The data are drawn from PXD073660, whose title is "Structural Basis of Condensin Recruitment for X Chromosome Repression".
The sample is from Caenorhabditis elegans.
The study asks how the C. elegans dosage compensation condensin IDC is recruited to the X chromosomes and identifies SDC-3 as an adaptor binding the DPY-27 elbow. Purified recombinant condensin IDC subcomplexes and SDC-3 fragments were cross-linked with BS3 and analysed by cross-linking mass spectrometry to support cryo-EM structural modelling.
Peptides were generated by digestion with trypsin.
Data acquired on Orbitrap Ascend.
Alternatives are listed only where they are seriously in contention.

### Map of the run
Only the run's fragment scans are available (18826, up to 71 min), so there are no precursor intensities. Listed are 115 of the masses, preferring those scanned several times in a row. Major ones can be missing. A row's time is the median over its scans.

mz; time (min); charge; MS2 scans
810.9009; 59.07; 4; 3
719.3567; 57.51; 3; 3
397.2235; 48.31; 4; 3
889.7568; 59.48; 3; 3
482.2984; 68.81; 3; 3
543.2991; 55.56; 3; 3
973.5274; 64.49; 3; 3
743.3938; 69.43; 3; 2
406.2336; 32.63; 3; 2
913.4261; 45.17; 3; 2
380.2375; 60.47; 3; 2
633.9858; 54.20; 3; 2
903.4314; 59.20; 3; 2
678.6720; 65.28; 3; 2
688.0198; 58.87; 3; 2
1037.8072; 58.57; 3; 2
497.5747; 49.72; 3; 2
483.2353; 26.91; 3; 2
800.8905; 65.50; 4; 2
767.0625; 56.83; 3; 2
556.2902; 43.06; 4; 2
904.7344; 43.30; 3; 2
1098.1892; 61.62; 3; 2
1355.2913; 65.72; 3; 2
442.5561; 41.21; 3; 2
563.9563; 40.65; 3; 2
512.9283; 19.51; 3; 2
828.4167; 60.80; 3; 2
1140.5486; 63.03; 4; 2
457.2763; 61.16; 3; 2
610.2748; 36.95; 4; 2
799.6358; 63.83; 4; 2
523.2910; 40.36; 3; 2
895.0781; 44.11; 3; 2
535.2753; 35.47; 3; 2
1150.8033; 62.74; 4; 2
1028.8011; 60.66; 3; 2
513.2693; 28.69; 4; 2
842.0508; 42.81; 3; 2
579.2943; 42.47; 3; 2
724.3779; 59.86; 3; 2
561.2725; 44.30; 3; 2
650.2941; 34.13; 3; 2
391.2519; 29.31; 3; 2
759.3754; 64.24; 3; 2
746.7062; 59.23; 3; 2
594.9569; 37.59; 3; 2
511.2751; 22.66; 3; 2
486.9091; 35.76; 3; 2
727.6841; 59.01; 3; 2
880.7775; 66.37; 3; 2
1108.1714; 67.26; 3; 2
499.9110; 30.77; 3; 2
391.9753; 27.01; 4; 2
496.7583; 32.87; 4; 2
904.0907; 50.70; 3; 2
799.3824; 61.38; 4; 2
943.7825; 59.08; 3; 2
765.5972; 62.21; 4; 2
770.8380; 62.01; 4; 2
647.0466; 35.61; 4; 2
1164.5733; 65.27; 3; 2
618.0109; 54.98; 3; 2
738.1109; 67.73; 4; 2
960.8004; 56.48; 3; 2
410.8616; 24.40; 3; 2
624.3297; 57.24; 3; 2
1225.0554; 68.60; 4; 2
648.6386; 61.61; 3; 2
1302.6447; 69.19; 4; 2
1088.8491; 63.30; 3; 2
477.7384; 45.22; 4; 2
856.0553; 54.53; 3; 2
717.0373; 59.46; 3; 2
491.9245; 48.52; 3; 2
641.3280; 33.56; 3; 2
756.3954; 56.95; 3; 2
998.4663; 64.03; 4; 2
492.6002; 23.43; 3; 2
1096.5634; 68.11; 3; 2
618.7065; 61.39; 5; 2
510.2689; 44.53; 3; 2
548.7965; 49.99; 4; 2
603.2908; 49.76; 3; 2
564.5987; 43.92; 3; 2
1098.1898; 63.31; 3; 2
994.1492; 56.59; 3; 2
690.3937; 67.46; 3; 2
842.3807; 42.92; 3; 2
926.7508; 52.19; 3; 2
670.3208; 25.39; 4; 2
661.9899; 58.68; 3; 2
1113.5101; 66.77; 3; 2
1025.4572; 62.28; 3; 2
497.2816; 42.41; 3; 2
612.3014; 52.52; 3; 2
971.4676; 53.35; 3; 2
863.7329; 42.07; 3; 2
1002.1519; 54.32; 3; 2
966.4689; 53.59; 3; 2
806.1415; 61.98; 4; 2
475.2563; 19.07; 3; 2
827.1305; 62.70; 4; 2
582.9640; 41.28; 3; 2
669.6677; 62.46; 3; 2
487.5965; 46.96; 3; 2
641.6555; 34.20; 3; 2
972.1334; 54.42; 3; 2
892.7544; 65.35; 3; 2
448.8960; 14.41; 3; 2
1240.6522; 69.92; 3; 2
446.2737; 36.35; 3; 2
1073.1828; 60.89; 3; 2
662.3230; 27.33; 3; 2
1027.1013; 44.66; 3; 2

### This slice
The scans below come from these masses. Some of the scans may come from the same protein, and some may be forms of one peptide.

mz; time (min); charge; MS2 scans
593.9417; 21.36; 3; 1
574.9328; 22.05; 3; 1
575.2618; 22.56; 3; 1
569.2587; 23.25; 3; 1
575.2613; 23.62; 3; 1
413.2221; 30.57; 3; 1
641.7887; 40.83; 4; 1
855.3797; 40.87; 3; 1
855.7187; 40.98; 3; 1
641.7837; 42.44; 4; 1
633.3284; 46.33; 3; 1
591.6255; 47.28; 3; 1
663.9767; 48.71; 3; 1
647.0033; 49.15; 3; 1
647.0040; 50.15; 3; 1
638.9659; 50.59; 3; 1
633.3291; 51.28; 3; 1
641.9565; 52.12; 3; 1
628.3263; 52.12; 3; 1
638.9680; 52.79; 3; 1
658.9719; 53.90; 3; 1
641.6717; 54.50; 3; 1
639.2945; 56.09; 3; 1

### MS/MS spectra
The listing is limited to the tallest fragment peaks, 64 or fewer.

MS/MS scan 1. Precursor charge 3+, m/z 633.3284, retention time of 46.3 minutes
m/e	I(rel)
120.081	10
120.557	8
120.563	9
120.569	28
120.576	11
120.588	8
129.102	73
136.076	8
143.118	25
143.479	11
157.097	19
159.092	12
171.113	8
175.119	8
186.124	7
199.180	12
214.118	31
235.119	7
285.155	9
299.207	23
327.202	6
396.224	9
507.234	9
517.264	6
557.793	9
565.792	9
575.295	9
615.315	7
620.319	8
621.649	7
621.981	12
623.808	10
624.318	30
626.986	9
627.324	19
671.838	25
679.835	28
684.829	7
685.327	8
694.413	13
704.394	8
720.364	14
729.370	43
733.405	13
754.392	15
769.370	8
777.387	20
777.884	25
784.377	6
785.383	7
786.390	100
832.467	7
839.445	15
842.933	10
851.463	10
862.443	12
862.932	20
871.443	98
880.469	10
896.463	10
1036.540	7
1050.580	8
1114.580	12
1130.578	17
Interpretation: GVGLNVNNPH(+15.99)FLIM(+15.99)QGR
Match confidence: fair, 70%
Could also be: something unlisted (speculative, 30%)
Fragment annotation: imm F at 120.081, a2 at 129.102, int GL-CO at 143.118, b2 at 157.097, int GL at 171.113, y1 at 175.119, a3 at 186.124, b3 at 214.118, int GLN at 285.155, a4 at 299.207, b4 at 327.202, y4 at 507.234, y8 2+ at 517.264, y9 2+ at 565.792, y5 at 620.319, p-H2O 3+ at 627.324, y11 2+ at 679.835, y12 2+ at 729.370, y6 at 733.405, y13-CH4SO 2+ at 754.392, y13-NH3 2+ at 777.884, y13 2+ at 786.390, y15-CH4SO 2+ at 839.445, y14 2+ at 842.933, y15-NH3 2+ at 862.932, y15 2+ at 871.443, y7 at 880.469, y9 at 1130.578

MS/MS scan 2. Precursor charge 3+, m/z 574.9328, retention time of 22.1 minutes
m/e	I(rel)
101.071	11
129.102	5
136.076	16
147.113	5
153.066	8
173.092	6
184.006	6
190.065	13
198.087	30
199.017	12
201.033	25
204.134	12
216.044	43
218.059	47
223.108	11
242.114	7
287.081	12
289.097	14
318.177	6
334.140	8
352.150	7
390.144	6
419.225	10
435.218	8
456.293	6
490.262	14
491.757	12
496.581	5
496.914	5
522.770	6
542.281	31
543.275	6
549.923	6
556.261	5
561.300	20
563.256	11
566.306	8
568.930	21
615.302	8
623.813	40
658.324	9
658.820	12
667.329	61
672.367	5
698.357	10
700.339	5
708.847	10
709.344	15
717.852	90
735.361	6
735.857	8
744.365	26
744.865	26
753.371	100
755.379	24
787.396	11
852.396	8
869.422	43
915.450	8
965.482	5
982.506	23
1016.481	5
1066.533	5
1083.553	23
Interpretation: GC(+57.02)ATSYTLNGHAATNGK
Match confidence: firm, 99%
Fragment annotation: y1-H2O at 129.102, imm Y at 136.076, y1 at 147.113, int AT at 173.092, a2 at 190.065, y2 at 204.134, b2 at 218.059, b3 at 289.097, y3 at 318.177, int TSY-H2O at 334.140, int TSY at 352.150, b4 at 390.144, y4 at 419.225, y9 2+ at 435.218, y5 at 490.262, y10 2+ at 491.757, y11 2+ at 542.281, y6 at 561.300, p-H2O 3+ at 568.930, y12-NH3 2+ at 615.302, y12 2+ at 623.813, y13-H2O 2+ at 658.324, y13-NH3 2+ at 658.820, y13 2+ at 667.329, y7 at 698.357, y14-H2O 2+ at 708.847, y14-NH3 2+ at 709.344, y14 2+ at 717.852, y15-H2O 2+ at 744.365, y15-H2O 2+ iso1 at 744.865, y15 2+ at 753.371, y8 at 755.379, y9-NH3 at 852.396, y9 at 869.422, y10-NH3 at 965.482, y10 at 982.506, y11-NH3 at 1066.533, y11 at 1083.553

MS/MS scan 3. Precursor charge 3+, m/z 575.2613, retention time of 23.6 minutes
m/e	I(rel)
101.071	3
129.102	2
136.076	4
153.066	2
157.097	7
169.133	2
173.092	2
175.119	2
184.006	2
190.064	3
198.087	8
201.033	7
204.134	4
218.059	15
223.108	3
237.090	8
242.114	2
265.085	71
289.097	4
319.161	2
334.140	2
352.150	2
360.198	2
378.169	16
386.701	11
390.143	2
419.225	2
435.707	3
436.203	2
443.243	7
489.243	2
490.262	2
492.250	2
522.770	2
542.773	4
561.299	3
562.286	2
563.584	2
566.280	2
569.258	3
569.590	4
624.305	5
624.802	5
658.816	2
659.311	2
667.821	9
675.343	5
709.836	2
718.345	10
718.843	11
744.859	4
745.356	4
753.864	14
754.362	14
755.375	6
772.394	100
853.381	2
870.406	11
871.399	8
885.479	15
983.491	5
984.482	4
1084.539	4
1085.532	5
Compared with scan 2, the neutral mass is about 0.99 Da heavier. Recurring here: that scan's b2, b3, b4, y2, y4, y5, y6 and y8. Shifted by that mass, divided by the ion's charge: that scan's y9 to 870.406, y9 2+ to 435.707, y10 to 983.491, y10 2+ to 492.250, y11 to 1084.539.
Interpretation: GC(+57.02)ATSYTLN(+0.98)GHAATNGK
Match confidence: firm, 98%
Fragment annotation: y1-H2O at 129.102, imm Y at 136.076, a2 at 190.064, y2 at 204.134, b2 at 218.059, b3 at 289.097, int TSY-H2O at 334.140, int TSY at 352.150, b4 at 390.143, y4 at 419.225, y9 2+ at 435.707, y5 at 490.262, y10 2+ at 492.250, y11 2+ at 542.773, y6 at 561.299, p-H2O 3+ at 569.258, p-NH3 3+ at 569.590, y12 2+ at 624.305, y12 2+ iso1 at 624.802, y13-H2O 2+ at 658.816, y13-NH3 2+ at 659.311, y13 2+ at 667.821, y14-NH3 2+ at 709.836, y14 2+ at 718.345, y14 2+ iso1 at 718.843, y15-H2O 2+ at 744.859, y15-NH3 2+ at 745.356, y15 2+ at 753.864, y15 2+ iso1 at 754.362, y8 at 755.375, y9-NH3 at 853.381, y9 at 870.406, y10 at 983.491, y11 at 1084.539

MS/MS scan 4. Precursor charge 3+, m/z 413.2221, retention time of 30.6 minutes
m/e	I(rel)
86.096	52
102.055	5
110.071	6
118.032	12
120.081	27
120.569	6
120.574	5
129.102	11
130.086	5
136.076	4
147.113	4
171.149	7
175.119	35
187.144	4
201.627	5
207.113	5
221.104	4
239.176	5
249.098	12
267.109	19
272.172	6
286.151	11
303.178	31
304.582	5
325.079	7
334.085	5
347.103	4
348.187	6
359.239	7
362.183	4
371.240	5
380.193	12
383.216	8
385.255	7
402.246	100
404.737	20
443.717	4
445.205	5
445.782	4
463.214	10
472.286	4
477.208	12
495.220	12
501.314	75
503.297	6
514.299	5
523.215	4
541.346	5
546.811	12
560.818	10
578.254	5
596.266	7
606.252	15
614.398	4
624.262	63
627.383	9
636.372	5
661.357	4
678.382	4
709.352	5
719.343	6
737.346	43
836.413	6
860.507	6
Interpretation: EHLDEIVVQR
Match confidence: firm, 99%
Fragment annotation: imm L/I at 86.096, a1 at 102.055, imm H at 110.071, y1 at 175.119, y3 2+ at 201.627, b2-H2O at 249.098, b2 at 267.109, y2-NH3 at 286.151, y2 at 303.178, b3-H2O at 362.183, b3 at 380.193, y3 at 402.246, b4-H2O at 477.208, b4 at 495.220, y4 at 501.314, a5 at 596.266, b5-H2O at 606.252, y5 at 614.398, b5 at 624.262, a6 at 709.352, b6 at 737.346, b7 at 836.413

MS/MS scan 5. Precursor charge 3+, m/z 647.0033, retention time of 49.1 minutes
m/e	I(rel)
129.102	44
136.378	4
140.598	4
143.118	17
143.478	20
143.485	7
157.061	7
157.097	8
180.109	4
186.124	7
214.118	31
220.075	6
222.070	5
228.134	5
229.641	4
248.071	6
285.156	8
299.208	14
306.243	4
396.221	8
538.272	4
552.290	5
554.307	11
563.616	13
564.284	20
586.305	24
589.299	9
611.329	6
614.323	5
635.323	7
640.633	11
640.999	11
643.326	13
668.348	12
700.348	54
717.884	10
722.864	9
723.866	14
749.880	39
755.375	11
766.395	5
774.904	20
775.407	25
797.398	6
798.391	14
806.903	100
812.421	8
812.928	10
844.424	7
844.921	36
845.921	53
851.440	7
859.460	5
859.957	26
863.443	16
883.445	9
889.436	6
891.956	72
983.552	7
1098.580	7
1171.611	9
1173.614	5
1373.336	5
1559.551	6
Interpretation: GVGLNVNNPH(+57.02)FLIM(+15.99)QGR
Match confidence: speculative, 30%
Could also be: something unlisted (fair, 70%)
Fragment annotation: a2 at 129.102, b2 at 157.097, a3 at 186.124, b3 at 214.118, int LN at 228.134, int GLN at 285.156, int PH(+57.02)FL at 552.290, y9-CH4SO 2+ at 554.307, y9 2+ at 586.305, y10-CH4SO 2+ at 611.329, p-H2O 3+ at 640.999, y10 2+ at 643.326, y11-CH4SO 2+ at 668.348, y11 2+ at 700.348, y12-CH4SO 2+ at 717.884, y12 2+ at 749.880, y13-CH4SO 2+ at 774.904, y13-CH4SO 2+ iso1 at 775.407, y13-NH3 2+ at 798.391, y13 2+ at 806.903, b15-NH3 2+ at 845.921, y15-CH4SO 2+ at 859.957, y14 2+ at 863.443, y15-NH3 2+ at 883.445, y15 2+ at 891.956, y9 at 1171.611

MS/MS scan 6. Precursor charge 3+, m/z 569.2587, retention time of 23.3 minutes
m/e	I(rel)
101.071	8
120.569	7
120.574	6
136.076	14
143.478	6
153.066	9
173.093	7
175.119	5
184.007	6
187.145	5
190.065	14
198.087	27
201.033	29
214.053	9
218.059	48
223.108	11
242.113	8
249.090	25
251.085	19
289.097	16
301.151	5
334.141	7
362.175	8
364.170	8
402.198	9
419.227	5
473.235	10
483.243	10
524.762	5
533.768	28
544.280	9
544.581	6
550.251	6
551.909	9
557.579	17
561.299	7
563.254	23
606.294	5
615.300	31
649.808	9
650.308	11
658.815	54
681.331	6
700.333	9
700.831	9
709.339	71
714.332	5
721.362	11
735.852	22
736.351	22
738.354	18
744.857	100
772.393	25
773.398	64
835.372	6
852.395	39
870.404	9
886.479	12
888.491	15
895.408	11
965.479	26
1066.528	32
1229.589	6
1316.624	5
Interpretation: no confident match

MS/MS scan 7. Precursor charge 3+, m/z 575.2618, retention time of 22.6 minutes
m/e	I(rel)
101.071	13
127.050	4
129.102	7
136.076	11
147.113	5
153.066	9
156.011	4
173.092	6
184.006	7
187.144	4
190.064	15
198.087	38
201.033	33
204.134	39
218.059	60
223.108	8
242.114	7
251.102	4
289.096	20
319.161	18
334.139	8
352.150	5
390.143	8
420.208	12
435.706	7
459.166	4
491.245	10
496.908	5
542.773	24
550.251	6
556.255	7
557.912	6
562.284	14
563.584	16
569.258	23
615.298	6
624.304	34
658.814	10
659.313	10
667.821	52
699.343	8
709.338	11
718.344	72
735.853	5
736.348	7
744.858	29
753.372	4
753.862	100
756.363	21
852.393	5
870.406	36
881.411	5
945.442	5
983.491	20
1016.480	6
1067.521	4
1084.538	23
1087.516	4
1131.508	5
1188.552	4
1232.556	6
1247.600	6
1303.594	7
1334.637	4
The same precursor as scan 3. A modification may sit on another residue here, which would move the fragments between the two sites. Shared peaks include that scan's y9 2+, y10, y11, y11 2+, y12 2+, y13 2+, y14 2+ and y15 2+.
Interpretation: GC(+57.02)ATSYTLNGHAATN(+0.98)GK
Match confidence: firm, 99%
Fragment annotation: y1-H2O at 129.102, imm Y at 136.076, y1 at 147.113, int AT at 173.092, a2 at 190.064, y2 at 204.134, b2 at 218.059, int SY-CO at 223.108, int SY at 251.102, b3 at 289.096, y3 at 319.161, int TSY-H2O at 334.139, int TSY at 352.150, b4 at 390.143, y4 at 420.208, y9 2+ at 435.706, b5-H2O at 459.166, y5 at 491.245, y11 2+ at 542.773, y16 3+ at 556.255, y6 at 562.284, p-H2O 3+ at 569.258, y12-H2O 2+ at 615.298, y12 2+ at 624.304, y13-H2O 2+ at 658.814, y13-NH3 2+ at 659.313, y13 2+ at 667.821, y7 at 699.343, y14-H2O 2+ at 709.338, y14 2+ at 718.344, y15-H2O 2+ at 744.858, y15 2+ at 753.862, y8 at 756.363, y9-H2O at 852.393, y9 at 870.406, y10 at 983.491, y11-NH3 at 1067.521, y11 at 1084.538, y12 at 1247.600, y13 at 1334.637

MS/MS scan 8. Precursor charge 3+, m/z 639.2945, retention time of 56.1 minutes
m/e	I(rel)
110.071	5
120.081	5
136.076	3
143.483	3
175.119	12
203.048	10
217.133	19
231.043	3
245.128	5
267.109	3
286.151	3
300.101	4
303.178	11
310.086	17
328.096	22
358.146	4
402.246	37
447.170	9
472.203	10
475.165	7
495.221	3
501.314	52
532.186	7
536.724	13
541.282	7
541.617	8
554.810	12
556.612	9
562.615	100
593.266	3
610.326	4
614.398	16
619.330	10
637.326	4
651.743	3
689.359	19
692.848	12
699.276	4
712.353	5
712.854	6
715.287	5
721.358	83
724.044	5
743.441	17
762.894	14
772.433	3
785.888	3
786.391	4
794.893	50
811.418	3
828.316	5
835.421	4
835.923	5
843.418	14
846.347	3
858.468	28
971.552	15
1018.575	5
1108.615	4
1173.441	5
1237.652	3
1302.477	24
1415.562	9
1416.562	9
Against scan 4, the neutral mass is about 678.22 Da heavier. Recurring here: scan 4's y1, y2, y3, y4 and y5. Shifted by that mass: that scan's b4 to 1173.441 (b10 here), b5 to 1302.477 (b11 here), b6 to 1415.562 (b12 here).
Interpretation: C(+39.99)SPFGM(+15.99)EHLDEIVVQR
Match confidence: fair, 75%
Could also be: something unlisted (speculative, 25%)
Fragment annotation: imm H at 110.071, imm F at 120.081, y1 at 175.119, a2 at 203.048, int PF-CO at 217.133, b2 at 231.043, int PF at 245.128, int EH at 267.109, y2-NH3 at 286.151, a3 at 300.101, y2 at 303.178, b3-H2O at 310.086, b3 at 328.096, y3 at 402.246, a4 at 447.170, b4 at 475.165, int EHLD at 495.221, y4 at 501.314, b5 at 532.186, y9 2+ at 554.810, y14 3+ at 562.615, y10-H2O 2+ at 610.326, y5 at 614.398, y10 2+ at 619.330, b11 2+ at 651.743, y12-CH4SO 2+ at 689.359, y11 2+ at 692.848, b12-H2O 2+ at 699.276, y12-H2O 2+ at 712.353, y12-H2O 2+ iso1 at 712.854, int PFGM(+15.99)EH at 715.287, y12 2+ at 721.358, y6 at 743.441, y13-CH4SO 2+ at 762.894, y13-H2O 2+ at 785.888, y13-H2O 2+ iso1 at 786.391, y13 2+ at 794.893, y14-CH4SO 2+ at 811.418, y14 2+ at 843.418, y7 at 858.468, y8 at 971.552, y9 at 1108.615, b10 at 1173.441, y10 at 1237.652, b11 at 1302.477, b12 at 1415.562, b12 iso1 at 1416.562

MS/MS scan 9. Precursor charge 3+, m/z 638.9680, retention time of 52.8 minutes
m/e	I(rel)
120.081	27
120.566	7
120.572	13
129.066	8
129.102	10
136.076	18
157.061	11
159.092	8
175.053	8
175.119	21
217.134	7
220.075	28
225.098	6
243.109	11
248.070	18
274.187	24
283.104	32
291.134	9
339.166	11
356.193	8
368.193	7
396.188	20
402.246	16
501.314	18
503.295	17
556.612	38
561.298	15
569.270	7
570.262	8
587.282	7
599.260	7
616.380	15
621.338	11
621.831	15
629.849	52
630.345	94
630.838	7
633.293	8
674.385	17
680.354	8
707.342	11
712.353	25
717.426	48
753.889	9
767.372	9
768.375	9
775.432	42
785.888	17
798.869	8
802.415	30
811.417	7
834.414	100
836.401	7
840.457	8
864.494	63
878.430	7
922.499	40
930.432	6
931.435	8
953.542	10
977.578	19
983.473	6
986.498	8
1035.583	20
Interpretation: C(+57.02)SPFGM(+15.99)EHLD(-18.01)EIVVQR
Match confidence: tentative, 50%
Could also be: C(+57.02)SPFGM(+15.99)EHLDE(-18.01)IVVQR (speculative, 35%); something unlisted (speculative, 15%)
Fragment annotation (first sequence): imm F at 120.081, y1 at 175.119, a2 at 220.075, b2 at 248.070, y3 at 402.246, y4 at 501.314, y14 3+ at 556.612, p-NH3 3+ at 633.293, y12-CH4SO 2+ at 680.354, y12 2+ at 712.353, y13-CH4SO 2+ at 753.889, y13 2+ at 785.888, y14-CH4SO 2+ at 802.415, y14 2+ at 834.414, y7 at 840.457, y8 at 953.542

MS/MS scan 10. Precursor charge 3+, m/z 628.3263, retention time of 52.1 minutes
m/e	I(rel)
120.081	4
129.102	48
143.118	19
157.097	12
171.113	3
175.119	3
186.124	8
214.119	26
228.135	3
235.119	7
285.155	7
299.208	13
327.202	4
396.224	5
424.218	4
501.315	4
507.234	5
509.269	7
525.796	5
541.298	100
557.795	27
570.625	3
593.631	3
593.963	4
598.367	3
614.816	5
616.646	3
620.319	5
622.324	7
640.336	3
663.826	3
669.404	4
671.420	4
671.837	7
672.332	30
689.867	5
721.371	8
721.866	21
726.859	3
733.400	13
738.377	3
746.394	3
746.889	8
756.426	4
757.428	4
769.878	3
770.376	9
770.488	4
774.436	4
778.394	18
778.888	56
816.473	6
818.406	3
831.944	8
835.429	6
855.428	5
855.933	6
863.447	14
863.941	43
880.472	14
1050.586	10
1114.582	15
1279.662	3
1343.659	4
Interpretation: GVGLNVN(+0.98)NPHFLIM(+15.99)QGR
Match confidence: good, 85%
Could also be: GVGLN(+0.98)VNNPHFLIM(+15.99)QGR (speculative, 10%); GVGLNVNN(+0.98)PHFLIM(+15.99)QGR (speculative, 5%)
Fragment annotation (first sequence): imm F at 120.081, a2 at 129.102, int GL-CO at 143.118, b2 at 157.097, int GL at 171.113, y1 at 175.119, a3 at 186.124, b3 at 214.119, int LN at 228.135, int PH at 235.119, int GLN at 285.155, a4 at 299.208, b4 at 327.202, b5-NH3 at 424.218, y4 at 507.234, y8 2+ at 509.269, y9-CH4SO 2+ at 525.796, y9 2+ at 557.795, y10 2+ at 614.816, y5 at 620.319, p-H2O 3+ at 622.324, y11-CH4SO 2+ at 640.336, y6-CH4SO at 669.404, y11 2+ at 672.332, y12-CH4SO 2+ at 689.867, y12 2+ at 721.866, y6 at 733.400, y13-CH4SO 2+ at 746.889, y13-NH3 2+ at 770.376, y13 2+ at 778.888, y7-CH4SO at 816.473, y15-CH4SO 2+ at 831.944, y14 2+ at 835.429, y15-NH3 2+ at 855.428, y15-NH3 2+ iso1 at 855.933, y7-NH3 at 863.447, y15 2+ at 863.941, y7 at 880.472, y9-CH4SO at 1050.586, y9 at 1114.582, y11-CH4SO at 1279.662, y11 at 1343.659

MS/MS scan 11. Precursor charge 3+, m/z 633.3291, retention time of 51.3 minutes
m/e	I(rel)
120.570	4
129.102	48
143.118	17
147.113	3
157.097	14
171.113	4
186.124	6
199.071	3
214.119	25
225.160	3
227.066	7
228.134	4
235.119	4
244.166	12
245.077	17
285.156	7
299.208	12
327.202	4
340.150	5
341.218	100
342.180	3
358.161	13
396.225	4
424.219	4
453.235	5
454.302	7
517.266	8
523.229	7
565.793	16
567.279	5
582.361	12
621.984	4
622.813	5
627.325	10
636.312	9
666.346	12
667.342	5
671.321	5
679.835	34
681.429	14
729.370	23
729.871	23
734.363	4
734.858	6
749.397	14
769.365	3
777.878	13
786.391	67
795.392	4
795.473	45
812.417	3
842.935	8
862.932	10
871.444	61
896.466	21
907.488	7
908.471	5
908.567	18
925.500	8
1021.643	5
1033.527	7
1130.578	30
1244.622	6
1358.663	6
Against scan 10, this peptide measures about 15.01 Da heavier. Recurring here: scan 10's b2, b3 and b4. Shifted by that mass, divided by the ion's charge: that scan's y11 to 1358.663, y11 2+ to 679.835, y12 2+ to 729.370, y13 2+ to 786.391, y14 2+ to 842.935.
Interpretation: GVGLNVNNPHFLIM(+31.99)QGR
Match confidence: good, 90%
Fragment annotation: a2 at 129.102, int GL-CO at 143.118, b2 at 157.097, int GL at 171.113, a3 at 186.124, b3 at 214.119, int LN at 228.134, int PH at 235.119, int GLN at 285.156, a4 at 299.208, b4 at 327.202, b5-NH3 at 424.219, y8 2+ at 517.266, y4 at 523.229, y9 2+ at 565.793, y10 2+ at 622.813, p-H2O 3+ at 627.325, y5 at 636.312, y11-NH3 2+ at 671.321, y11 2+ at 679.835, y12 2+ at 729.370, y12 2+ iso1 at 729.871, y6 at 749.397, y13-NH3 2+ at 777.878, y13 2+ at 786.391, y14 2+ at 842.935, y15-NH3 2+ at 862.932, y15 2+ at 871.444, y7 at 896.466, y8 at 1033.527, y9 at 1130.578, y10 at 1244.622, y11 at 1358.663

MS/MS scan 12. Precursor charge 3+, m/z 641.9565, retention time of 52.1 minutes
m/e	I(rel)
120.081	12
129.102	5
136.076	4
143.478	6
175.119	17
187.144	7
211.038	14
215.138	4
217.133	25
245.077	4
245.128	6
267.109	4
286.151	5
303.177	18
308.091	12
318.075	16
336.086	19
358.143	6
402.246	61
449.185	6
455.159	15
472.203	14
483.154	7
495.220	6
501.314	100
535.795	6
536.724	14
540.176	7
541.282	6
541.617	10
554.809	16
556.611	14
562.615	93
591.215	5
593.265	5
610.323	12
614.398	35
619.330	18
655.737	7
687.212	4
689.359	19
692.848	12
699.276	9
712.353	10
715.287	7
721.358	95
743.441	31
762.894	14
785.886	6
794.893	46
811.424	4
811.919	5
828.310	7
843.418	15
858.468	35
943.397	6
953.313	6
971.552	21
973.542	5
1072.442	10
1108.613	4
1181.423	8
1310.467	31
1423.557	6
Relative to scan 4, the neutral mass is about 686.20 Da heavier. The peaks in common include that scan's y1, y2, y3, y4 and y5. Moved by the same mass: that scan's b2 to 953.313 (b8 here), b4 to 1181.423 (b10 here), b5 to 1310.467 (b11 here), b6 to 1423.557 (b12 here).
Interpretation: C(+47.98)SPFGM(+15.99)EHLDEIVVQR
Match confidence: good, 85%
Could also be: something unlisted (speculative, 15%)
Fragment annotation: imm F at 120.081, y1 at 175.119, a2 at 211.038, int PF-CO at 217.133, int DE at 245.077, int PF at 245.128, int EH at 267.109, y2-NH3 at 286.151, y2 at 303.177, a3 at 308.091, b3-H2O at 318.075, b3 at 336.086, y3 at 402.246, int PFGM(+15.99) at 449.185, a4 at 455.159, b4 at 483.154, int EHLD at 495.220, y4 at 501.314, b5 at 540.176, y9 2+ at 554.809, y14 3+ at 562.615, b10 2+ at 591.215, y10-H2O 2+ at 610.323, y5 at 614.398, y10 2+ at 619.330, b11 2+ at 655.737, b6 at 687.212, y12-CH4SO 2+ at 689.359, y11 2+ at 692.848, y12-H2O 2+ at 712.353, int PFGM(+15.99)EH at 715.287, y12 2+ at 721.358, y6 at 743.441, y13-CH4SO 2+ at 762.894, y13-H2O 2+ at 785.886, y13 2+ at 794.893, y14-CH4SO 2+ at 811.424, y14-CH4SO 2+ iso1 at 811.919, y14 2+ at 843.418, y7 at 858.468, b8 at 953.313, y8 at 971.552, y9 at 1108.613, b10 at 1181.423, b11 at 1310.467, b12 at 1423.557

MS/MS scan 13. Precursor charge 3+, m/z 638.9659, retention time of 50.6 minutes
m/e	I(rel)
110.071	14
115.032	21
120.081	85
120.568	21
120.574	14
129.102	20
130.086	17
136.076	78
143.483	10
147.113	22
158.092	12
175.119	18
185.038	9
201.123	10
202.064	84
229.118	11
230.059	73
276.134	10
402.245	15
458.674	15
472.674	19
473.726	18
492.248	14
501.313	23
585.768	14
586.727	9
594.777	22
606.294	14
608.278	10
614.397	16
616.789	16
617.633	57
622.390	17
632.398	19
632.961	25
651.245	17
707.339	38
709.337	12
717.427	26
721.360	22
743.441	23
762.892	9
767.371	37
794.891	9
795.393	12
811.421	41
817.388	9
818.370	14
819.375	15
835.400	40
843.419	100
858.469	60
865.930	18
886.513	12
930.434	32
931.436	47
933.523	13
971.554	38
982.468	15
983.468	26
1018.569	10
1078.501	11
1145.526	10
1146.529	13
Relative to scan 12, the neutral mass is about 8.97 Da lighter. Shared peaks include scan 12's y4, y5, y6, y7, y8, y12 2+, y13 2+ and y14 2+. Shifted by that mass, divided by the ion's charge: scan 12's b10 2+ to 586.727, b11 2+ to 651.245.
Interpretation: C(+57.02)S(-18.01)PFGM(+15.99)EHLDEIVVQR
Match confidence: good, 85%
Could also be: something unlisted (speculative, 15%)
Fragment annotation: imm H at 110.071, imm F at 120.081, y1-NH3 at 158.092, y1 at 175.119, int LD-CO at 201.123, a2 at 202.064, int LD at 229.118, b2 at 230.059, y3 at 402.245, b8 2+ at 472.674, y4 at 501.313, b10 2+ at 586.727, y5 at 614.397, p-CH4SO 3+ at 617.633, p-H2O 3+ at 632.961, b11 2+ at 651.245, y12 2+ at 721.360, y6 at 743.441, y13-CH4SO 2+ at 762.892, y13 2+ at 794.891, y13 2+ iso1 at 795.393, y14-CH4SO 2+ at 811.421, y14 2+ at 843.419, y7 at 858.469, y8 at 971.554

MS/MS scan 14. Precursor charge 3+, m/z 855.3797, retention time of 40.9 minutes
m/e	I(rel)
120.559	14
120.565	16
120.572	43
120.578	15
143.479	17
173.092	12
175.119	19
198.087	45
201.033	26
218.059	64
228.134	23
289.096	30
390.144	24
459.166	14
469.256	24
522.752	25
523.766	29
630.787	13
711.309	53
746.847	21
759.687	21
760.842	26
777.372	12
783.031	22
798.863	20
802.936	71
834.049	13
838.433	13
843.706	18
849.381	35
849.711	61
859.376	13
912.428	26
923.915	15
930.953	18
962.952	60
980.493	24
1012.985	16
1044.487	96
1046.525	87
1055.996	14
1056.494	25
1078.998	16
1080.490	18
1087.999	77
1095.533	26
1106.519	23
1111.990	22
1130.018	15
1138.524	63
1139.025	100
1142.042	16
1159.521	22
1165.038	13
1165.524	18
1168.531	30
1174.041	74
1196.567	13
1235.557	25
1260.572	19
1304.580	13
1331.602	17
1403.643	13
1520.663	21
Relative to scan 7, this peptide measures about 840.35 Da heavier. The peaks in common include scan 7's b2, b3 and b4. Shifted by that mass, divided by the ion's charge: that scan's y2 to 1044.487 (y8 here), y3 to 1159.521 (y9 here), y4 to 1260.572 (y10 here), y5 to 1331.602 (y11 here), y11 2+ to 962.952 (y17 2+ here).
Interpretation: GC(+57.02)ATSYTLNGHAATN(+0.98)GKM(+15.99)QDFFR
Match confidence: firm, 99%
Fragment annotation: int AT at 173.092, y1 at 175.119, b2 at 218.059, int LN at 228.134, b3 at 289.096, b4 at 390.144, b5-H2O at 459.166, y3 at 469.256, y8 2+ at 522.752, y10 2+ at 630.787, y21 3+ at 783.031, y14 2+ at 798.863, p-CH4SO 3+ at 834.049, p-H2O 3+ at 849.381, p-NH3 3+ at 849.711, y6 at 859.376, y16 2+ at 912.428, y17-CH4SO 2+ at 930.953, y17 2+ at 962.952, y8-CH4SO at 980.493, y8 at 1044.487, y19-CH4SO 2+ at 1055.996, y19-CH4SO 2+ iso1 at 1056.494, y19-H2O 2+ at 1078.998, y19 2+ at 1087.999, y20-CH4SO 2+ at 1106.519, y20-NH3 2+ at 1130.018, y20 2+ at 1138.524, y20 2+ iso1 at 1139.025, y21-CH4SO 2+ at 1142.042, y9 at 1159.521, y21-H2O 2+ at 1165.038, y21-NH3 2+ at 1165.524, y21 2+ at 1174.041, y10-CH4SO at 1196.567, y10 at 1260.572, y11 at 1331.602

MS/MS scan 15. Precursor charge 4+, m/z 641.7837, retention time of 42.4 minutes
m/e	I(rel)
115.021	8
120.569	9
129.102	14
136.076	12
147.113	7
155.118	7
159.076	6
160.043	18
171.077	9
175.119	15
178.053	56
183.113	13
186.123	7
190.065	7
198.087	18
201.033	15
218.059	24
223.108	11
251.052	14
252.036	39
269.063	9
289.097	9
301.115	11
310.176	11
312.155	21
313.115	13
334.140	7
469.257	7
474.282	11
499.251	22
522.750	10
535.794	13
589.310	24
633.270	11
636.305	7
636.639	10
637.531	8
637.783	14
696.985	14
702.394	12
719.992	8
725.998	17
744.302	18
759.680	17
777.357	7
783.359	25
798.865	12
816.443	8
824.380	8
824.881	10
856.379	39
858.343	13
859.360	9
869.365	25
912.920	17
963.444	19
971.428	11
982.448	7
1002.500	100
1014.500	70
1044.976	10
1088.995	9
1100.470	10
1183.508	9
Same neutral mass as scan 14, at another charge, but 2 min later. Recurring here: that scan's b2, b3, y1, y3, y8 2+ and y14 2+.
Interpretation: GC(+57.02)ATSYTLNGHAATN(+0.98)GKM(+15.99)QDFFR
Match confidence: tentative, 55%
Could also be: something unlisted (tentative, 45%)
Fragment annotation: imm Y at 136.076, y1 at 175.119, a2 at 190.065, b2 at 218.059, b3 at 289.097, y3 at 469.257, y8 2+ at 522.750, p-NH3 4+ at 637.531, p-NH3 4+ iso1 at 637.783, y14 2+ at 798.865

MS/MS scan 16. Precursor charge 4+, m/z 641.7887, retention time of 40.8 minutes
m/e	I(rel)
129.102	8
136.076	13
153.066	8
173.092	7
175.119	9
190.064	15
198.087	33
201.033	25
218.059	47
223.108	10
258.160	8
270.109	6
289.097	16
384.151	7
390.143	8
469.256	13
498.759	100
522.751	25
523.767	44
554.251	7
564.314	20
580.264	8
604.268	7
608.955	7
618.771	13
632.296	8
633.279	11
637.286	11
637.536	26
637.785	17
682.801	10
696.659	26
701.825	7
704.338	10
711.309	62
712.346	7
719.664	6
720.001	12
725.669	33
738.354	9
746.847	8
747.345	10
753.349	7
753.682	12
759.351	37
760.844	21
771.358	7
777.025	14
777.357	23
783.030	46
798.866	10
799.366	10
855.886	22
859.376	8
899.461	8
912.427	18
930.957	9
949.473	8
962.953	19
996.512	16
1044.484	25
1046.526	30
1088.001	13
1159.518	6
Same neutral mass as scan 14, at another charge and at about the same time. Shared peaks include that scan's y8, y8 2+, y9, y14 2+, y16 2+, y17 2+, y19 2+ and y21 3+.
Interpretation: GC(+57.02)ATSYTLNGHAATN(+0.98)GKM(+15.99)QDFFR
Match confidence: firm, 99%
Fragment annotation: imm Y at 136.076, int AT at 173.092, y1 at 175.119, a2 at 190.064, b2 at 218.059, b3 at 289.097, b4 at 390.143, y3 at 469.256, y8 2+ at 522.751, y9 2+ at 580.264, p-H2O 4+ at 637.286, p-NH3 4+ at 637.536, p-NH3 4+ iso1 at 637.785, y18 3+ at 696.659, y12 2+ at 701.825, y5 at 712.346, y19 3+ at 725.669, y20 3+ at 759.351, y21 3+ at 783.030, y14 2+ at 798.866, y14 2+ iso1 at 799.366, y15 2+ at 855.886, y6 at 859.376, y16 2+ at 912.427, y17-CH4SO 2+ at 930.957, y17 2+ at 962.953, y8 at 1044.484, y19 2+ at 1088.001, y9 at 1159.518

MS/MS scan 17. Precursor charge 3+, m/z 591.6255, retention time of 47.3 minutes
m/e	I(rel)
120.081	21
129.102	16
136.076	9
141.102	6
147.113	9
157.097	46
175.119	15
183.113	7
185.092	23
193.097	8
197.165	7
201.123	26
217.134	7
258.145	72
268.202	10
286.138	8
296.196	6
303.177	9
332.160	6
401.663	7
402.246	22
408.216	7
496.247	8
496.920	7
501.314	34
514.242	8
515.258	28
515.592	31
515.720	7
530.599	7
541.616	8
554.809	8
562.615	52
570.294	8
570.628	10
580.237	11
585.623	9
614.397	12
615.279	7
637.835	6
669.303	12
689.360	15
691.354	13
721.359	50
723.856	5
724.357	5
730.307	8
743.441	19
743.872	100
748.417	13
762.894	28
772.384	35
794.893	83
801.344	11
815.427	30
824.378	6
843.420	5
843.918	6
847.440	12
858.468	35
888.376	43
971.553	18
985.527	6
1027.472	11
Relative to scan 13, the neutral mass is about 142.02 Da lighter. The peaks in common include scan 13's y4, y5, y6, y7, y8, y12 2+, y13 2+ and y14 2+. Shifted by that mass, divided by the ion's charge: scan 13's b8 2+ to 401.663 (b7 2+ here), b10 2+ to 515.720 (b9 2+ here), b11 2+ to 580.237 (b10 2+ here).
Interpretation: SPFGM(+15.99)EHLDEIVVQR
Match confidence: firm, 99%
Fragment annotation: imm F at 120.081, a2 at 157.097, y1 at 175.119, b2 at 185.092, y2 at 303.177, b3 at 332.160, b7 2+ at 401.663, y3 at 402.246, y4 at 501.314, b9 2+ at 515.720, y9 2+ at 554.809, y14 3+ at 562.615, p-CH4SO 3+ at 570.294, p-CH4SO 3+ iso1 at 570.628, b10 2+ at 580.237, p-H2O 3+ at 585.623, y5 at 614.397, y12-CH4SO 2+ at 689.360, y12 2+ at 721.359, y6 at 743.441, y13-CH4SO 2+ at 762.894, y13 2+ at 794.893, y14 2+ at 843.420, y14 2+ iso1 at 843.918, y7 at 858.468, y8 at 971.553

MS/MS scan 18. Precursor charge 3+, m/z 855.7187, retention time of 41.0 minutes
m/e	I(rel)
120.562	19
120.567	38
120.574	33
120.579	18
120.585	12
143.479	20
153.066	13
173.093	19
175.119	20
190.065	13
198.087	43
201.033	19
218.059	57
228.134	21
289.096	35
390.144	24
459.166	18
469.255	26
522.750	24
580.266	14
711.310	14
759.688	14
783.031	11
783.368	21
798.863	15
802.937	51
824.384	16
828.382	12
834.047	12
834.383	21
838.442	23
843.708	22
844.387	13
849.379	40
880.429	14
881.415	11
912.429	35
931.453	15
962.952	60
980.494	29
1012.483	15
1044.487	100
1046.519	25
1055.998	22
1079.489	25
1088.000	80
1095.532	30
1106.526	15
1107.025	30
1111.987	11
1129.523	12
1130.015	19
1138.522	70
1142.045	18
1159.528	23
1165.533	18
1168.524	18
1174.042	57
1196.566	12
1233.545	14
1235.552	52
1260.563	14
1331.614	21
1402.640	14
Interpretation: GC(+57.02)ATSYTLNGHAATN(+0.98)GKM(+15.99)QDFFR picked at isotope +1
Match confidence: fair, 80%
Could also be: something unlisted (speculative, 20%)
Fragment annotation: int AT at 173.093, y1 at 175.119, a2 at 190.065, b2 at 218.059, int LN at 228.134, b3 at 289.096, b4 at 390.144, b5-H2O at 459.166, y3 at 469.255, y8 2+ at 522.750, y9 2+ at 580.266, y21 3+ at 783.031, y21 3+ iso1 at 783.368, y14 2+ at 798.863, p-CH4SO 3+ at 834.047, p-CH4SO 3+ iso1 at 834.383, p-H2O 3+ at 849.379, y16-CH4SO 2+ at 880.429, y16 2+ at 912.429, y17 2+ at 962.952, y8-CH4SO at 980.494, y8 at 1044.487, y19-CH4SO 2+ at 1055.998, y19-NH3 2+ at 1079.489, y19 2+ at 1088.000, y20-CH4SO 2+ at 1106.526, y20-CH4SO 2+ iso1 at 1107.025, y20-H2O 2+ at 1129.523, y20-NH3 2+ at 1130.015, y20 2+ at 1138.522, y21-CH4SO 2+ at 1142.045, y9 at 1159.528, y21-NH3 2+ at 1165.533, y21 2+ at 1174.042, y10-CH4SO at 1196.566, y10 at 1260.563, y11 at 1331.614, y12 at 1402.640

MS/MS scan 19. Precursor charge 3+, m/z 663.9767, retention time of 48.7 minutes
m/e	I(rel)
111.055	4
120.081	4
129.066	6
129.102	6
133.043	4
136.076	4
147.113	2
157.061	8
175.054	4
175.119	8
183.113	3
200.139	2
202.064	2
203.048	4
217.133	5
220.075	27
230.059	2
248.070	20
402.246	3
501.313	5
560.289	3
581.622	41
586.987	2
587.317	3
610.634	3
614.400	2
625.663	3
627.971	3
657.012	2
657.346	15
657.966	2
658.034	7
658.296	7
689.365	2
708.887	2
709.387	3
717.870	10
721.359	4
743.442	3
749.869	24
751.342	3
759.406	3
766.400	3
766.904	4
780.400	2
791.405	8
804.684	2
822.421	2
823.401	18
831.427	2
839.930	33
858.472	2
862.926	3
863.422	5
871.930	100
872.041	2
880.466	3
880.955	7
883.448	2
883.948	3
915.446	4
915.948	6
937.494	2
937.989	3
Relative to scan 12, the neutral mass is about 66.06 Da heavier. The peaks in common include that scan's y1, y3, y4, y5, y6 and y7.
Interpretation: C(+57.02)SPFGM(+15.99)EH(+57.02)LDEIVVQR
Match confidence: tentative, 50%
Could also be: C(+57.02)SPFGM(+15.99)E(+57.02)HLDEIVVQR (speculative, 20%); something unlisted (speculative, 30%)
Fragment annotation (first sequence): imm F at 120.081, a1 at 133.043, y1 at 175.119, a2 at 220.075, b2-H2O at 230.059, b2 at 248.070, y3 at 402.246, y4 at 501.313, y14 3+ at 581.622, y15 3+ at 610.634, y5 at 614.400, p-NH3 3+ at 658.296, y12-CH4SO 2+ at 717.870, y11 2+ at 721.359, y6 at 743.442, y12 2+ at 749.869, y13-CH4SO 2+ at 791.405, y13 2+ at 823.401, y14-CH4SO 2+ at 839.930, y7 at 858.472, y14-H2O 2+ at 862.926, y14-NH3 2+ at 863.422, y14 2+ at 871.930, y15-CH4SO 2+ at 883.448, y15-CH4SO 2+ iso1 at 883.948, y15 2+ at 915.446, y15 2+ iso1 at 915.948

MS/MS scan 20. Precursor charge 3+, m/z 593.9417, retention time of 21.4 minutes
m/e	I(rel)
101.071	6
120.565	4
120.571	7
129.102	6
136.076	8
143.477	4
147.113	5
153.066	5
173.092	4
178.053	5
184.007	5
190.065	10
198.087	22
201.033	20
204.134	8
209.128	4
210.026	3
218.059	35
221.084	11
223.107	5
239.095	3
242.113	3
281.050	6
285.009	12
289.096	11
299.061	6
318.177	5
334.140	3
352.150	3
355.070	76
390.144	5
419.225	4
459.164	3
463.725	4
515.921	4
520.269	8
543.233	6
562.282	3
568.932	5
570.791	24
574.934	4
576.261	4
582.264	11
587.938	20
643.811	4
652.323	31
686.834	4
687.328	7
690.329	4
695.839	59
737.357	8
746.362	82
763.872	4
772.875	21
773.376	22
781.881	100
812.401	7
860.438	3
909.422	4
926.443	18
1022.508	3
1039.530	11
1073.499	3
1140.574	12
Relative to scan 2, this peptide measures about 57.03 Da heavier. Recurring here: scan 2's b2, b3, b4, y1, y2, y3 and y4. Shifted by that mass, divided by the ion's charge: that scan's y8 to 812.401, y9 to 926.443, y9 2+ to 463.725, y10 to 1039.530, y10 2+ to 520.269.
Interpretation: GC(+57.02)ATSYTLNGH(+57.02)AATNGK
Match confidence: fair, 70%
Could also be: something unlisted (speculative, 30%)
Fragment annotation: y1-H2O at 129.102, imm Y at 136.076, y1 at 147.113, int AT at 173.092, a2 at 190.065, y2 at 204.134, b2 at 218.059, b3 at 289.096, y3 at 318.177, int TSY-H2O at 334.140, int TSY at 352.150, b4 at 390.144, y4 at 419.225, b5-H2O at 459.164, y9 2+ at 463.725, y10 2+ at 520.269, y11-NH3 2+ at 562.282, y11 2+ at 570.791, y16 3+ at 574.934, p-H2O 3+ at 587.938, y12-NH3 2+ at 643.811, y12 2+ at 652.323, y13-H2O 2+ at 686.834, y13-NH3 2+ at 687.328, y13 2+ at 695.839, y14 2+ at 746.362, y15-H2O 2+ at 772.875, y15-H2O 2+ iso1 at 773.376, y15 2+ at 781.881, y8 at 812.401, y9-NH3 at 909.422, y9 at 926.443, y10-NH3 at 1022.508, y10 at 1039.530, y11 at 1140.574

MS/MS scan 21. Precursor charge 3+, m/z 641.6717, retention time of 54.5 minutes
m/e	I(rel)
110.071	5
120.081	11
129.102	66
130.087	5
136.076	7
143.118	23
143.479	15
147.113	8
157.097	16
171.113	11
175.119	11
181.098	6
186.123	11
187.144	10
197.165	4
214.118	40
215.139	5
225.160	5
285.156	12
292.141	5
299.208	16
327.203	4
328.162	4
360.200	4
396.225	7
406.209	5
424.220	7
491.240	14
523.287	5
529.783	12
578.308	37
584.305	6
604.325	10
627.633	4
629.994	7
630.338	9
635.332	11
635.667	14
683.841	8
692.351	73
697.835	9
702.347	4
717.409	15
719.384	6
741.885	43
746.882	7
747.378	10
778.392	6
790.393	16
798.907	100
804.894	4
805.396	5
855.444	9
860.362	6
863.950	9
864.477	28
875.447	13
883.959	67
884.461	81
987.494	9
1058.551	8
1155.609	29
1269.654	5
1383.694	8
Compared with scan 11, this peptide measures about 25.03 Da heavier. Shared peaks include scan 11's b2, b3 and b4. Shifted by that mass, divided by the ion's charge: that scan's y8 to 1058.551, y8 2+ to 529.783, y9 to 1155.609, y9 2+ to 578.308, y10 to 1269.654.
Interpretation: GVGLNVNNPH(+57.02)FLIMQGR
Match confidence: good, 90%
Fragment annotation: imm H at 110.071, imm F at 120.081, a2 at 129.102, int GL-CO at 143.118, b2 at 157.097, int GL at 171.113, y1 at 175.119, a3 at 186.123, b3 at 214.118, int GLN at 285.156, int PH(+57.02) at 292.141, a4 at 299.208, b4 at 327.203, int NVN at 328.162, y3 at 360.200, b5-NH3 at 424.220, y4 at 491.240, b6-NH3 at 523.287, y8 2+ at 529.783, y9 2+ at 578.308, y5 at 604.325, y10 2+ at 635.332, p-H2O 3+ at 635.667, y11-NH3 2+ at 683.841, y11 2+ at 692.351, y6 at 717.409, y12 2+ at 741.885, y13-NH3 2+ at 790.393, y13 2+ at 798.907, y14 2+ at 855.444, y7 at 864.477, y15-NH3 2+ at 875.447, y15 2+ at 883.959, y15 2+ iso1 at 884.461, y8 at 1058.551, y9 at 1155.609, y10 at 1269.654, y11 at 1383.694

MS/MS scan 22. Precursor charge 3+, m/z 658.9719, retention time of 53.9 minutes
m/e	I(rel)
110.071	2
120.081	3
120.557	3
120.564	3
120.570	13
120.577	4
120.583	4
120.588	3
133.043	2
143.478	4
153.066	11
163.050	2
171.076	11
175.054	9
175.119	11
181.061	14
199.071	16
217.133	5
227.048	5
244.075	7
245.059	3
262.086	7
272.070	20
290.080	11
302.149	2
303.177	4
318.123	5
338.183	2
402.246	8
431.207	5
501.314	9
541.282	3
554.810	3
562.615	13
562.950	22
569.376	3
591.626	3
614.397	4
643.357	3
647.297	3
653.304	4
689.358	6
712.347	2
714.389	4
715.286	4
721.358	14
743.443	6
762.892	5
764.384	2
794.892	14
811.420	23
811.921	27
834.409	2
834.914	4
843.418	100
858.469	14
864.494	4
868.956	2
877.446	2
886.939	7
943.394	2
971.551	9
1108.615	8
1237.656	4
Relative to scan 12, the neutral mass is about 51.05 Da heavier. The peaks in common include scan 12's y7, y8, y9, y9 2+, y12 2+, y13 2+, y14 2+ and y14 3+.
Interpretation: (+42.01)-C(+57.02)SPFGM(+15.99)EHLDEIVVQR
Match confidence: good, 90%
Fragment annotation: imm H at 110.071, imm F at 120.081, imm C(cam) at 133.043, a1 at 175.054, y1 at 175.119, a2 at 262.086, b2-H2O at 272.070, b2 at 290.080, int PFG at 302.149, y2 at 303.177, y3 at 402.246, y4 at 501.314, y9 2+ at 554.810, y14 3+ at 562.615, y14 3+ iso1 at 562.950, y15 3+ at 591.626, y5 at 614.397, p-NH3 3+ at 653.304, y12-CH4SO 2+ at 689.358, y12-H2O 2+ at 712.347, int PFGM(+15.99)EH at 715.286, y12 2+ at 721.358, y6 at 743.443, y13-CH4SO 2+ at 762.892, y13 2+ at 794.892, y14-CH4SO 2+ at 811.420, y14-CH4SO 2+ iso1 at 811.921, y14-H2O 2+ at 834.409, y14-NH3 2+ at 834.914, y14 2+ at 843.418, y7 at 858.469, y15 2+ at 886.939, y8 at 971.551, y9 at 1108.615, y10 at 1237.656

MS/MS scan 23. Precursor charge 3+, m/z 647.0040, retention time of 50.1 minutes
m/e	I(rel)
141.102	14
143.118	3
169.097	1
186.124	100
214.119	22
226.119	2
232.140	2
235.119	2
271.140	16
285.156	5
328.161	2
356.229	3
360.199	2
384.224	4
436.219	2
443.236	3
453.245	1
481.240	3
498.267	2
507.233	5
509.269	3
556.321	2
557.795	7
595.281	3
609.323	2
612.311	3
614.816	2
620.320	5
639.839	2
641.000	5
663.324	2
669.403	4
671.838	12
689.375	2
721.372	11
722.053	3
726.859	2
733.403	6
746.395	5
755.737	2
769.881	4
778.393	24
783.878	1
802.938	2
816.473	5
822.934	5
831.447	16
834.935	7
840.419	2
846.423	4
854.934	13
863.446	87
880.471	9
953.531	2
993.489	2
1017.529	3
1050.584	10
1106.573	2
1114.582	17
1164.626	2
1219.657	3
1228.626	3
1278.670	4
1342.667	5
Against scan 21, the neutral mass is about 16.00 Da heavier. Recurring here: that scan's y3. Moved by the same mass, divided by the ion's charge: that scan's y4 to 507.233, y5 to 620.320, y6 to 733.403, y7 to 880.471, y14 2+ to 863.446 (y15 2+ here).
Interpretation: (+57.02)-GVGLNVNNPHFLIM(+15.99)QGR
Match confidence: tentative, 60%
Could also be: something unlisted (tentative, 40%)
Fragment annotation: a2 at 186.124, b2 at 214.119, y2 at 232.140, int PH at 235.119, b3 at 271.140, int GLN at 285.156, int NVN at 328.161, a4 at 356.229, y3 at 360.199, b4 at 384.224, y4-CH4SO at 443.236, b5-NH3 at 481.240, b5 at 498.267, y4 at 507.233, y8 2+ at 509.269, y5-CH4SO at 556.321, y9 2+ at 557.795, y10 2+ at 614.816, y5 at 620.320, y11-CH4SO 2+ at 639.839, p-H2O 3+ at 641.000, y11-NH3 2+ at 663.324, y6-CH4SO at 669.403, y11 2+ at 671.838, y12-CH4SO 2+ at 689.375, y12 2+ at 721.372, y6 at 733.403, y13-CH4SO 2+ at 746.395, y13-NH3 2+ at 769.881, y13 2+ at 778.393, y14-CH4SO 2+ at 802.938, y7-CH4SO at 816.473, y15-CH4SO 2+ at 831.447, y14 2+ at 834.935, y15-NH3 2+ at 854.934, y15 2+ at 863.446, y7 at 880.471, y8-CH4SO at 953.531, y8 at 1017.529, y9-CH4SO at 1050.584, y9 at 1114.582, y10-CH4SO at 1164.626, y10 at 1228.626, y11-CH4SO at 1278.670, y11 at 1342.667

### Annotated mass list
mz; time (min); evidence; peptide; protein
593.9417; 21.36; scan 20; GC(+57.02)ATSYTLNGH(+57.02)AATNGK (uncertain); mix-1, if the peptide is right
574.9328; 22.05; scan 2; GC(+57.02)ATSYTLNGHAATNGK; mix-1
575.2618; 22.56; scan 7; GC(+57.02)ATSYTLNGHAATN(+0.98)GK; mix-1
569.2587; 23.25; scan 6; unassigned; -
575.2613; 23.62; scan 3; GC(+57.02)ATSYTLN(+0.98)GHAATNGK; mix-1
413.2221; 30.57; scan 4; EHLDEIVVQR; mix-1
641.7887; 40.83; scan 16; GC(+57.02)ATSYTLNGHAATN(+0.98)GKM(+15.99)QDFFR; mix-1
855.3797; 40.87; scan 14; GC(+57.02)ATSYTLNGHAATN(+0.98)GKM(+15.99)QDFFR; mix-1
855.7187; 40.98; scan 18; GC(+57.02)ATSYTLNGHAATN(+0.98)GKM(+15.99)QDFFR picked at isotope +1 (uncertain); mix-1, if the peptide is right
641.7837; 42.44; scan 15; GC(+57.02)ATSYTLNGHAATN(+0.98)GKM(+15.99)QDFFR (uncertain); mix-1, if the peptide is right
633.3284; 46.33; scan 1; GVGLNVNNPH(+15.99)FLIM(+15.99)QGR (uncertain); mix-1, if the peptide is right
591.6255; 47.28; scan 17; SPFGM(+15.99)EHLDEIVVQR; mix-1
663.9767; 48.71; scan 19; C(+57.02)SPFGM(+15.99)EH(+57.02)LDEIVVQR (uncertain); mix-1, if the peptide is right
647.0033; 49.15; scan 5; GVGLNVNNPH(+57.02)FLIM(+15.99)QGR (only a guess); mix-1, if the peptide is right
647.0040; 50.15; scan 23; (+57.02)-GVGLNVNNPHFLIM(+15.99)QGR (uncertain); mix-1, if the peptide is right
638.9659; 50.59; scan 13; C(+57.02)S(-18.01)PFGM(+15.99)EHLDEIVVQR; mix-1
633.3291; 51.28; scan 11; GVGLNVNNPHFLIM(+31.99)QGR; mix-1
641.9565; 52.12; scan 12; C(+47.98)SPFGM(+15.99)EHLDEIVVQR; mix-1
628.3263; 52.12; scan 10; GVGLNVN(+0.98)NPHFLIM(+15.99)QGR (site uncertain); mix-1
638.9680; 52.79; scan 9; C(+57.02)SPFGM(+15.99)EHLD(-18.01)EIVVQR (site uncertain); mix-1
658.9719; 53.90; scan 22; (+42.01)-C(+57.02)SPFGM(+15.99)EHLDEIVVQR; mix-1
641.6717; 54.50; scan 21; GVGLNVNNPH(+57.02)FLIMQGR; mix-1
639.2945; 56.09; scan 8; C(+39.99)SPFGM(+15.99)EHLDEIVVQR (uncertain); mix-1, if the peptide is right

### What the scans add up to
- Scans 2, 3, 4, 7, 9, 10, 11, 12, 13, 14, 16, 17, 21 and 22: 6 peptides of Mitotic chromosome and X-chromosome-associated protein mix-1 (mix-1, Q09591). These scans cover residues 86-101 and 111-150 of its 1244 residues. Scans 1, 5, 8, 15, 18, 19, 20 and 23 may belong here too.